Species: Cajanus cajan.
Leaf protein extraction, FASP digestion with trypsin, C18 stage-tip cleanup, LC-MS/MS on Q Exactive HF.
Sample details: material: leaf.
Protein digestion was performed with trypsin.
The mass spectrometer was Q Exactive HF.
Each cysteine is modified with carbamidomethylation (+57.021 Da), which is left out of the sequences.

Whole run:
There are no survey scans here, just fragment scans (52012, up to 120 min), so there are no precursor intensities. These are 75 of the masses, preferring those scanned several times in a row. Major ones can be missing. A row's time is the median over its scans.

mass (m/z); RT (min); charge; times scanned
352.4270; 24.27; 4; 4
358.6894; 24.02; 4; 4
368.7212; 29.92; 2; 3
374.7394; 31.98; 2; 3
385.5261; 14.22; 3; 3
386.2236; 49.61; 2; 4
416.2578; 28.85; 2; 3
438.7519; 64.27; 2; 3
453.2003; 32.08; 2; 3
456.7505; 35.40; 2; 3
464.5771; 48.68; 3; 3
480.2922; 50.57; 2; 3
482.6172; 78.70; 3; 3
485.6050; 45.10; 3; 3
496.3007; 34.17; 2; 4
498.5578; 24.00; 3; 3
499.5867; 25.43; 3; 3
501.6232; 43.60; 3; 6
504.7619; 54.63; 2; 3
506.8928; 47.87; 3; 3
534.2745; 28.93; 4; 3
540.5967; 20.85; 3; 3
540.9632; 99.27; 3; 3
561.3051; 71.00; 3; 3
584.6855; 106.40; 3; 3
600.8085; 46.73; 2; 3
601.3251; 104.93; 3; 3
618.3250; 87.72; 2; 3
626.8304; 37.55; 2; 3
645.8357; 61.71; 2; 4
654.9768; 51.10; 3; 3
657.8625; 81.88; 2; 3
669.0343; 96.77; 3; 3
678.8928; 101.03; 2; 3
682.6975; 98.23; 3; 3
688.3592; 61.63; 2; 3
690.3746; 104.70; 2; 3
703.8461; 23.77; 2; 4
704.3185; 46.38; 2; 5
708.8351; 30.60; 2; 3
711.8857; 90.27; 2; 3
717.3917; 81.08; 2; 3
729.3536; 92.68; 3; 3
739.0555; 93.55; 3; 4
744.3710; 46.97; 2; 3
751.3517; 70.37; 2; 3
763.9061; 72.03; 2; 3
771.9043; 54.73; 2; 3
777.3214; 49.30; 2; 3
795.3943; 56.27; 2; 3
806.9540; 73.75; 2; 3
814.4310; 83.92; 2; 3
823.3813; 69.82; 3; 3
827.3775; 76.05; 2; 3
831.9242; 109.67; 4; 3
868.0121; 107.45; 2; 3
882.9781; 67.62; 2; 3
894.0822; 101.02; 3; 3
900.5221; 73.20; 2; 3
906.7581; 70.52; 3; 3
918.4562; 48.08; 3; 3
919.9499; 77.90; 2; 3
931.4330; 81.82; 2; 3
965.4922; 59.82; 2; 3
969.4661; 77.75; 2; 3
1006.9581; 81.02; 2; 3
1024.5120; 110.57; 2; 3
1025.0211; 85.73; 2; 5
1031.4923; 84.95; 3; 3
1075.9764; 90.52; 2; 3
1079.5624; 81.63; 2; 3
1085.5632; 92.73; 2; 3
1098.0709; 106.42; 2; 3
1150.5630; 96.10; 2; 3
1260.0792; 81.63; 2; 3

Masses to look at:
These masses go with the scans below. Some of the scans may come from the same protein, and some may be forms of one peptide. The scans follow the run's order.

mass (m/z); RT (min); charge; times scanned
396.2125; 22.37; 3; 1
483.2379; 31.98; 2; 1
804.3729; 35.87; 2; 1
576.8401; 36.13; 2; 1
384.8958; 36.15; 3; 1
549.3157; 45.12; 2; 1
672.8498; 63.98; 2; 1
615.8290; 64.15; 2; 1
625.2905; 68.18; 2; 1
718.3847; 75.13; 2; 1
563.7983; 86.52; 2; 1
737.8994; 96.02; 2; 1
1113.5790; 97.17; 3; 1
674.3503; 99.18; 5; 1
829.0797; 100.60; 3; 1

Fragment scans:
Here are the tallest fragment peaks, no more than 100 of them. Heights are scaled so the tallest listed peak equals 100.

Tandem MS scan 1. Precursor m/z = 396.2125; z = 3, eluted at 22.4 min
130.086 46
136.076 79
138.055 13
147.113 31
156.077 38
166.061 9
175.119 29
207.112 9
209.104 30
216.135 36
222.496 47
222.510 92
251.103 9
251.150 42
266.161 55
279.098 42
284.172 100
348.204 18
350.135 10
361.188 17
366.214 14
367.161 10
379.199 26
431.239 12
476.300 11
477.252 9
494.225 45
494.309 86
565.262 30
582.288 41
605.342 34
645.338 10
Call: SKYDAQPLHK, probability 0.99
Peak assignments: {"147.11": "y1", "284.17": "y2", "494.31": "y4", "216.14": "b2", "379.20": "b3", "494.23": "b4", "565.26": "b5", "130.09": "y1-NH3", "266.16": "y2-H2O", "476.30": "y4-H2O", "605.34": "y5-NH3", "361.19": "b3-H2O", "251.10": "int. YD-CO", "251.15": "int. LH", "279.10": "int. YD", "348.20": "int. PLH", "350.14": "int. YDA", "136.08": "imm Y"}

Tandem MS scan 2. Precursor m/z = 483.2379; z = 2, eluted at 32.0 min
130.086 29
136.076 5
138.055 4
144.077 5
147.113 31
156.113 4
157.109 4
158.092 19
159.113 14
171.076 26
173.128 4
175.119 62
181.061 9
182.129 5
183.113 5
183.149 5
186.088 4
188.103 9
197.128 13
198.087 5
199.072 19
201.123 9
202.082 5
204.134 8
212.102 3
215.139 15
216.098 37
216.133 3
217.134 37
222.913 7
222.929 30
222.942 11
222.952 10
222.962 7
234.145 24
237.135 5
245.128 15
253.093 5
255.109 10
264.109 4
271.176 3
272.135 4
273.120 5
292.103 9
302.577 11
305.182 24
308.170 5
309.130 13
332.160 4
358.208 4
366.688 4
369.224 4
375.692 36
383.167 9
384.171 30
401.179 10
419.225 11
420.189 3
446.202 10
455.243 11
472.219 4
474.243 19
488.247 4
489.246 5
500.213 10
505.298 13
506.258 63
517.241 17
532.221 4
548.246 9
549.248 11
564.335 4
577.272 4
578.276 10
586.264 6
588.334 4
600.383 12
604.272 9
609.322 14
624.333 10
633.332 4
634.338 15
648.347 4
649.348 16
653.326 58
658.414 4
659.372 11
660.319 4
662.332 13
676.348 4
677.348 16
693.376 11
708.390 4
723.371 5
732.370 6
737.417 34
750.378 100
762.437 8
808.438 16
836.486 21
Call: TNPFSNASK, probability 0.99
Peak assignments: {"147.11": "y1", "234.15": "y2", "305.18": "y3", "419.23": "y4", "506.26": "y5", "653.33": "y6", "750.38": "y7", "375.69": "y7++", "216.10": "b2", "130.09": "y1-NH3", "216.13": "y2-H2O", "488.25": "y5-H2O", "732.37": "y7-H2O", "366.69": "y7-H2O++", "198.09": "b2-H2O", "199.07": "b2-NH3", "188.10": "a2", "255.11": "int. SNA-H2O", "273.12": "int. SNA", "332.16": "int. PFS", "420.19": "int. FSNA", "446.20": "int. NPFS", "517.24": "int. PFSNA", "604.27": "int. PFSNAS"}

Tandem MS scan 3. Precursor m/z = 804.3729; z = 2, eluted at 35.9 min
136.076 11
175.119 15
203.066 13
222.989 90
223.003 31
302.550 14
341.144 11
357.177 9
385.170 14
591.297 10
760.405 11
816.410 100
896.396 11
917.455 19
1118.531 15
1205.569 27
Call: SDVTSNSTPQDSLEK, probability 0.90
Peak assignments: {"591.30": "y5", "816.41": "y7", "917.46": "y8", "1118.53": "y10", "1205.57": "y11", "203.07": "b2", "385.17": "b4-H2O", "341.14": "int. PQD"}

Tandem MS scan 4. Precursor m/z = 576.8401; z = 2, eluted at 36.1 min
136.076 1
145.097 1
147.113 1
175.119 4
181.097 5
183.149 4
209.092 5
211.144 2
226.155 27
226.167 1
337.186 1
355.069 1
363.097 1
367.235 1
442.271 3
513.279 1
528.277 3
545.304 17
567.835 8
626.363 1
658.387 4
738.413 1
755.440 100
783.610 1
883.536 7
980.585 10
Call: ATPKPLPSVSR, probability 0.99
Peak assignments: {"175.12": "y1", "545.30": "y5", "658.39": "y6", "755.44": "y7", "883.54": "y8", "442.27": "y8++", "980.59": "y9", "528.28": "y5-NH3", "738.41": "y7-NH3", "145.10": "a2", "567.84": "precursor-H2O++", "183.15": "int. PL-CO", "211.14": "int. PL", "226.16": "int. PK"}

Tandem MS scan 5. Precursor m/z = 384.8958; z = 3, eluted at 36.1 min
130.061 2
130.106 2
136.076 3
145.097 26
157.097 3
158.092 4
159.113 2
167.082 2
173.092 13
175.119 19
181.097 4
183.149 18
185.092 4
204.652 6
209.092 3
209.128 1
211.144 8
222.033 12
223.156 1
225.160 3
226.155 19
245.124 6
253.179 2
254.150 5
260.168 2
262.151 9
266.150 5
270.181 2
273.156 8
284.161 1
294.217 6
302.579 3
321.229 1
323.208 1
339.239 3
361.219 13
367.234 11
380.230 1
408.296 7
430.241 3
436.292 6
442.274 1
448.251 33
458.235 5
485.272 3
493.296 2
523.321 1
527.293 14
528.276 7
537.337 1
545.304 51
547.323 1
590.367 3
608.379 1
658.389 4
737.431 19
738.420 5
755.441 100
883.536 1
Same neutral mass as scan 4, at another charge and at about the same time. The peaks in common include scan 4's y1, y5, y6, y7, y8 and y8++.
Call: ATPKPLPSVSR, probability 0.99
Peak assignments: {"175.12": "y1", "262.15": "y2", "361.22": "y3", "448.25": "y4", "545.30": "y5", "273.16": "y5++", "658.39": "y6", "755.44": "y7", "883.54": "y8", "442.27": "y8++", "173.09": "b2", "608.38": "b6", "158.09": "y1-NH3", "245.12": "y2-NH3", "430.24": "y4-H2O", "527.29": "y5-H2O", "528.28": "y5-NH3", "737.43": "y7-H2O", "738.42": "y7-NH3", "380.23": "b4-H2O", "590.37": "b6-H2O", "145.10": "a2", "157.10": "int. PS-CO", "167.08": "int. PS-H2O", "183.15": "int. PL-CO", "185.09": "int. PS", "211.14": "int. PL", "226.16": "int. PK", "266.15": "int. PSV-H2O", "284.16": "int. PSV", "323.21": "int. PKP", "339.24": "int. KPL", "436.29": "int. PKPL"}

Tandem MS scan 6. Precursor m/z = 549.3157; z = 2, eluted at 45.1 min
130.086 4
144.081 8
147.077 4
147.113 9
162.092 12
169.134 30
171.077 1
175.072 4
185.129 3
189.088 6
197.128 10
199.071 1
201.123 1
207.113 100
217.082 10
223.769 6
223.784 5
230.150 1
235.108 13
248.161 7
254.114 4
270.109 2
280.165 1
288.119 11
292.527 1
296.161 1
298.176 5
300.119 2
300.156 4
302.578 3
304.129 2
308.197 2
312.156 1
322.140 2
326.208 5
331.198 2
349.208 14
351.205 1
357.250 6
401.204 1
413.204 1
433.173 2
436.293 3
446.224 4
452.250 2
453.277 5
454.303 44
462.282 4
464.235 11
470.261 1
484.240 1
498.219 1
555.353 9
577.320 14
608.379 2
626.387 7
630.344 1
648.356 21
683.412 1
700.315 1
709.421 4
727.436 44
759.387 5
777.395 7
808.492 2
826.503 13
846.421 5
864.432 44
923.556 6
Call: SSPVTATPPIK, probability 0.99
Peak assignments: {"147.11": "y1", "357.25": "y3", "454.30": "y4", "555.35": "y5", "626.39": "y6", "727.44": "y7", "826.50": "y8", "923.56": "y9", "462.28": "y9++", "175.07": "b2", "130.09": "y1-NH3", "436.29": "y4-H2O", "608.38": "y6-H2O", "709.42": "y7-H2O", "808.49": "y8-H2O", "453.28": "y9-H2O++", "254.11": "b3-H2O", "147.08": "a2", "280.17": "int. PVT-H2O", "296.16": "int. TPP", "298.18": "int. PVT", "308.20": "int. PPI", "470.26": "int. PVTAT"}
Probable co-eluting peptide: SFSEALDTTK, charge 2, m/z 549.77; its peaks: b2 235.11, y2 248.16, b3 322.14, y3 349.21, y4 464.24, y5 577.32, y6 648.36, y7 777.40, y8 864.43

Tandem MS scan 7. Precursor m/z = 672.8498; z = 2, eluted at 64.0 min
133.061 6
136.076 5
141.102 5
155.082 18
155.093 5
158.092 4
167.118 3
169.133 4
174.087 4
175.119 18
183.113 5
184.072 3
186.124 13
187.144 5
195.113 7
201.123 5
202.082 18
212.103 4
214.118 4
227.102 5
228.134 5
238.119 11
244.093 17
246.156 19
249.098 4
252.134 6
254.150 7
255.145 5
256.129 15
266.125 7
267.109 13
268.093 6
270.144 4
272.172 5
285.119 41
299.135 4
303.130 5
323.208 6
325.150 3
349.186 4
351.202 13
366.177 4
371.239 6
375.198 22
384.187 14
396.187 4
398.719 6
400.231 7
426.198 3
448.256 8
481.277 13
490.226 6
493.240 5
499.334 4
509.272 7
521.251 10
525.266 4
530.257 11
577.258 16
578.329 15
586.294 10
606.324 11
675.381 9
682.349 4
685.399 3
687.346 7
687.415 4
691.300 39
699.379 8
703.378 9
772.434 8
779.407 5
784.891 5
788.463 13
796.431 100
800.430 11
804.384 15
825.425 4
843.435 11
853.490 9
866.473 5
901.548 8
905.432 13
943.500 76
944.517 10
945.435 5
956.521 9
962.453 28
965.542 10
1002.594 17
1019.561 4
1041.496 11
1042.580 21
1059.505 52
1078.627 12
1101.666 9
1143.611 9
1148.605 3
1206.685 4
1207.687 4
Call: NSTVFPLGEQPR, probability 0.99
Peak assignments: {"175.12": "y1", "272.17": "y2", "400.23": "y3", "586.29": "y5", "699.38": "y6", "796.43": "y7", "398.72": "y7++", "943.50": "y8", "1143.61": "y10", "202.08": "b2", "303.13": "b3", "158.09": "y1-NH3", "255.15": "y2-NH3", "682.35": "y6-NH3", "779.41": "y7-NH3", "184.07": "b2-H2O", "285.12": "b3-H2O", "384.19": "b4-H2O", "174.09": "a2", "525.27": "int. PLGEQ"}
Probable co-eluting peptide: NVIIWGNHSSTQYPDVNHATVATPAGEKPVR, charge 5, m/z 672.54; its peaks: b2 214.12, y3 371.24, y4 499.33, y6 685.40, y8 853.49

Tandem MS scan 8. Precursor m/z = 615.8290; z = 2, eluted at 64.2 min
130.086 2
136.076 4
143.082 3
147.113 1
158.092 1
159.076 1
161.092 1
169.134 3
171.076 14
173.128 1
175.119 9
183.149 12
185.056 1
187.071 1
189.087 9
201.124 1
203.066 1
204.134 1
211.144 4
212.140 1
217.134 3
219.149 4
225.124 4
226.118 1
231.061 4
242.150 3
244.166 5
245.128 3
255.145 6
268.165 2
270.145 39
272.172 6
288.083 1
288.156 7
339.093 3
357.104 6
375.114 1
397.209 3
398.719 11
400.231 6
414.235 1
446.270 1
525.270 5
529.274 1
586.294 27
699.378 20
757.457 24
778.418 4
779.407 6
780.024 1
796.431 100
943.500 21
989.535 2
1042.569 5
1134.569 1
Against scan 7, this peptide measures about 114.04 Da lighter. Recurring here: that scan's y1, y2, y3, y5, y6, y7, y7++ and y8. Moved by the same mass: that scan's b3 to 189.09 (b2 here).
Call: STVFPLGEQPR, probability 0.99
Peak assignments: {"175.12": "y1", "272.17": "y2", "400.23": "y3", "529.27": "y4", "586.29": "y5", "699.38": "y6", "796.43": "y7", "398.72": "y7++", "943.50": "y8", "1042.57": "y9", "189.09": "b2", "288.16": "b3", "158.09": "y1-NH3", "255.15": "y2-NH3", "778.42": "y7-H2O", "779.41": "y7-NH3", "171.08": "b2-H2O", "270.15": "b3-H2O", "161.09": "a2", "159.08": "int. GE-CO", "173.13": "int. TV-CO", "183.15": "int. PL-CO", "187.07": "int. GE", "201.12": "int. TV", "211.14": "int. PL", "217.13": "int. FP-CO", "226.12": "int. QP", "245.13": "int. FP", "268.17": "int. PLG", "397.21": "int. PLGE", "525.27": "int. PLGEQ"}

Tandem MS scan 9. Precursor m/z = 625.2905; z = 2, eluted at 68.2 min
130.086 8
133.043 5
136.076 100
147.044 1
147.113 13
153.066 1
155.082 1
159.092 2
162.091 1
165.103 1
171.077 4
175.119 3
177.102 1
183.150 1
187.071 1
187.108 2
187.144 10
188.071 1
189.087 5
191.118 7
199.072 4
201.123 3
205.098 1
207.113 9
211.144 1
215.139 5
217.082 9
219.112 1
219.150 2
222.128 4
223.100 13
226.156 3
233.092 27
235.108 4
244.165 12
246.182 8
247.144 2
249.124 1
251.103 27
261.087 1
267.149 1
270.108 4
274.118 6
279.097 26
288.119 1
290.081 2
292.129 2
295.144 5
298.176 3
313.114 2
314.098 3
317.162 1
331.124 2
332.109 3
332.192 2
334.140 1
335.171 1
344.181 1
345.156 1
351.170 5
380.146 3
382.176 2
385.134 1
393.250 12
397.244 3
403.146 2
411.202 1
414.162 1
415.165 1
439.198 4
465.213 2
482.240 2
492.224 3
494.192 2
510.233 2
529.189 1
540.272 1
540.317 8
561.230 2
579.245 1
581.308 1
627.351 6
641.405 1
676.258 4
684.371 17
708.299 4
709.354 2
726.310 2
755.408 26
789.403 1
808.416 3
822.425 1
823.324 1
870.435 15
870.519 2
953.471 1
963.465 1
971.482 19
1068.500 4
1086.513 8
Call: YDTDAGSFFVK, probability 0.99
Peak assignments: {"147.11": "y1", "246.18": "y2", "393.25": "y3", "540.32": "y4", "627.35": "y5", "684.37": "y6", "755.41": "y7", "870.44": "y8", "971.48": "y9", "1086.51": "y10", "279.10": "b2", "380.15": "b3", "130.09": "y1-NH3", "953.47": "y9-H2O", "1068.50": "y10-H2O", "261.09": "b2-H2O", "251.10": "a2", "187.07": "int. DA", "189.09": "int. DT-CO", "199.07": "int. DT-H2O", "207.11": "int. SF-CO", "217.08": "int. DT", "219.15": "int. FV-CO", "235.11": "int. SF", "247.14": "int. FV", "267.15": "int. FF-CO", "270.11": "int. TDA-H2O", "274.12": "int. GSF-H2O", "288.12": "int. TDA", "292.13": "int. GSF", "295.14": "int. FF", "314.10": "int. DTD-H2O", "331.12": "int. DAGS", "332.11": "int. DTD", "382.18": "int. SFF", "403.15": "int. DTDA", "439.20": "int. GSFF", "136.08": "imm Y"}

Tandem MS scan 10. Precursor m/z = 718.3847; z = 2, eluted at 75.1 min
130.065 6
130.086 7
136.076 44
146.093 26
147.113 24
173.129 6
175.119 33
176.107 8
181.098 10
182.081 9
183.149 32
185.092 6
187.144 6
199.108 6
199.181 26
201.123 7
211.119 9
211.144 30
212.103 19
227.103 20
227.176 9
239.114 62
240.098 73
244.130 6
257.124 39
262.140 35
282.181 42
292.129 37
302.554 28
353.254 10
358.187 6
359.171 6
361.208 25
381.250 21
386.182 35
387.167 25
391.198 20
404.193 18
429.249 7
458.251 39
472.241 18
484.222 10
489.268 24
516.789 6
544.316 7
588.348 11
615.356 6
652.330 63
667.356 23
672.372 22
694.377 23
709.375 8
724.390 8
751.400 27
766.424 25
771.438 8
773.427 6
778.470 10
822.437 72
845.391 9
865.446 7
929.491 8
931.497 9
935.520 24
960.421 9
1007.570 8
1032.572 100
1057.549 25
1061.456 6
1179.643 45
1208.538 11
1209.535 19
Call: QQFPLAVYQVDK, probability 0.99
Peak assignments: {"147.11": "y1", "262.14": "y2", "361.21": "y3", "489.27": "y4", "652.33": "y5", "751.40": "y6", "822.44": "y7", "935.52": "y8", "1032.57": "y9", "516.79": "y9++", "1179.64": "y10", "257.12": "b2", "404.19": "b3", "130.09": "y1-NH3", "244.13": "y2-H2O", "472.24": "y4-NH3", "239.11": "b2-H2O", "240.10": "b2-NH3", "386.18": "b3-H2O", "387.17": "b3-NH3", "484.22": "b4-NH3", "667.36": "b6-H2O", "766.42": "b7-H2O", "929.49": "b8-H2O", "1057.55": "b9-H2O", "709.38": "precursor-H2O++", "183.15": "int. PL-CO", "211.14": "int. PL", "282.18": "int. PLA", "292.13": "int. YQ", "381.25": "int. PLAV", "391.20": "int. VYQ", "429.25": "int. FPLA", "544.32": "int. PLAVY", "672.37": "int. PLAVYQ", "136.08": "imm Y"}

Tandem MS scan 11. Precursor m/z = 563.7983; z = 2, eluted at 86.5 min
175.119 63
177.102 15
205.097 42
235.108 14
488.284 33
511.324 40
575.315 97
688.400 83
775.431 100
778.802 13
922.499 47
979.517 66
Call: FGFSLSAIER, probability 0.99
Peak assignments: {"175.12": "y1", "488.28": "y4", "575.32": "y5", "688.40": "y6", "775.43": "y7", "922.50": "y8", "979.52": "y9", "205.10": "b2", "177.10": "a2", "235.11": "int. FS"}

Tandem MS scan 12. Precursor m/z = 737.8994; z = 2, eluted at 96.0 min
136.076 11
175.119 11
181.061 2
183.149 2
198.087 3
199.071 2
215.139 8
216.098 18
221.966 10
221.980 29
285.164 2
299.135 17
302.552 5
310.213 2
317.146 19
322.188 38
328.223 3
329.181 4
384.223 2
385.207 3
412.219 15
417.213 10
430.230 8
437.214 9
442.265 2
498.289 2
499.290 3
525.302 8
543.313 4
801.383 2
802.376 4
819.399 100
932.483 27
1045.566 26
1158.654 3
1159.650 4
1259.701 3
Call: none found

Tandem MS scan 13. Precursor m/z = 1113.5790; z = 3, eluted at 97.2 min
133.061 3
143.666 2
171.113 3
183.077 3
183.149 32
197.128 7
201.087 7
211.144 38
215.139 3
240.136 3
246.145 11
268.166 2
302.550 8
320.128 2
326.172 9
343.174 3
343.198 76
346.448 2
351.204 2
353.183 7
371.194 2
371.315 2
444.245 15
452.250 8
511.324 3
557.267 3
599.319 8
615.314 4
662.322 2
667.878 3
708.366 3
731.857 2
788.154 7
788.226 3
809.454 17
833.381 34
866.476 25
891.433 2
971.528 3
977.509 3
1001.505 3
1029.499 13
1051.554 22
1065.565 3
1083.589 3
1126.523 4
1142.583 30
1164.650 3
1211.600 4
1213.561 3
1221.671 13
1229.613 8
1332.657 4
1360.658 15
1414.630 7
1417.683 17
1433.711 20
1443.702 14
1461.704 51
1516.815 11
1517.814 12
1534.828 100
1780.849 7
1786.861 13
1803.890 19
Call: no confident match

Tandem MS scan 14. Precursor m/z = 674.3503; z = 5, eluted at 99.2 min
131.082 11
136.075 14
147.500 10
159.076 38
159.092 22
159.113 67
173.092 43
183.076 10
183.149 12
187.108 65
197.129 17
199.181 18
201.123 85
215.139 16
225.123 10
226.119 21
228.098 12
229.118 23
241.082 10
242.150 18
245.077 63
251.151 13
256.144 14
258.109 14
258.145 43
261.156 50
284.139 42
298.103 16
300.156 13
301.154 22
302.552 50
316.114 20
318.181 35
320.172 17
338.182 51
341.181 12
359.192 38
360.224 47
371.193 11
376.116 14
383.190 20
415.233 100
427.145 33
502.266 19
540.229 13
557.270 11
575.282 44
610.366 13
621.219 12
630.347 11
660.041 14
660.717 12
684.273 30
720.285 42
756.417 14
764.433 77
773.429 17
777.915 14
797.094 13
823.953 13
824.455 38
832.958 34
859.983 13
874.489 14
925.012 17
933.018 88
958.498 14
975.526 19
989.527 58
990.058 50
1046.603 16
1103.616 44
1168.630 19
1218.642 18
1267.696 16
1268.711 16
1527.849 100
Call: no peptide assigned

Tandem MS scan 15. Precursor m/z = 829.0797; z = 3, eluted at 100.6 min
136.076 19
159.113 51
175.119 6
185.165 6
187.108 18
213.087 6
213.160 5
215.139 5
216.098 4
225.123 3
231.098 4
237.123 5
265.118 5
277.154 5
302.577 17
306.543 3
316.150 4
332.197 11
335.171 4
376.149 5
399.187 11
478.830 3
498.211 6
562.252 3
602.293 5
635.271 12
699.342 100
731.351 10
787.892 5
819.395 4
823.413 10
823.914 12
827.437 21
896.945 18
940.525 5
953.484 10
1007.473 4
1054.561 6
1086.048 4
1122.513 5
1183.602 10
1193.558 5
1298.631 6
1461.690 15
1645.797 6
Call: SVETYIFALYDENLKPGPGSER, probability 0.99
Peak assignments: {"175.12": "y1", "602.29": "y6", "699.34": "y7", "827.44": "y8", "940.53": "y9", "1054.56": "y10", "1183.60": "y11", "1298.63": "y12", "1461.69": "y13", "731.35": "y13++", "787.89": "y14++", "823.41": "y15++", "896.95": "y16++", "953.48": "y17++", "187.11": "b2", "316.15": "b3", "216.10": "y4-NH3++", "399.19": "b4-H2O", "562.25": "b5-H2O", "159.11": "a2", "213.09": "int. ET-H2O", "231.10": "int. ET", "237.12": "int. TY-CO", "265.12": "int. TY", "277.15": "int. YI", "332.20": "int. IFA", "136.08": "imm Y", "823.91": "y15++ isotope"}

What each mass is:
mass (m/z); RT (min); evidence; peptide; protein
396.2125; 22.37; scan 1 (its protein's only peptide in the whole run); SKYDAQPLHK; Alpha-mannosidase (A0A151RMH9) (rests on one peptide)
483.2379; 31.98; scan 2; TNPFSNASK; Biotin carboxyl carrier protein of acetyl-CoA carboxylase (A0A151RQY7)
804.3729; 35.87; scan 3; SDVTSNSTPQDSLEK; Biotin carboxyl carrier protein of acetyl-CoA carboxylase (A0A151RQY7)
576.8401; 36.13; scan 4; ATPKPLPSVSR; Uncharacterized protein (A0A151S082)
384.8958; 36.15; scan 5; ATPKPLPSVSR; Uncharacterized protein (A0A151S082)
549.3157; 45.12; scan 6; SSPVTATPPIK; Uncharacterized protein (A0A151S082)
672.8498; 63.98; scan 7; NSTVFPLGEQPR; Uncharacterized protein (A0A151S082)
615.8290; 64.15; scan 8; STVFPLGEQPR; Uncharacterized protein (A0A151S082)
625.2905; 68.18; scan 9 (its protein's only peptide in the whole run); YDTDAGSFFVK; Protein-ribulosamine 3-kinase, chloroplastic (A0A151UCF8) (rests on one peptide)
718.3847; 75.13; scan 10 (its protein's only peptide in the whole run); QQFPLAVYQVDK; Fasciclin-like arabinogalactan protein 9 (A0A151SF61) (rests on one peptide)
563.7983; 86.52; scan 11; FGFSLSAIER; Uncharacterized protein (A0A151S082)
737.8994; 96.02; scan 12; not assigned; -
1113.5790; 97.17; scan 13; not assigned; -
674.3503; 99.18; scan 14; not assigned; -
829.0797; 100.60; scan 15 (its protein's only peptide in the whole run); SVETYIFALYDENLKPGPGSER; glucan endo-1,3-beta-D-glucosidase (A0A151U7A4) (rests on one peptide)

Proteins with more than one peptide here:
- Scans 2 and 3: 2 peptides of Biotin carboxyl carrier protein of acetyl-CoA carboxylase (KK1_033529, A0A151RQY7). These scans cover residues 64-78 and 164-172 of its 275 residues.
- Scans 4, 5, 6, 7, 8 and 11: 5 peptides of Uncharacterized protein (KK1_030119, A0A151S082). These scans cover residues 7-17, 24-46 and 72-81 of its 163 residues.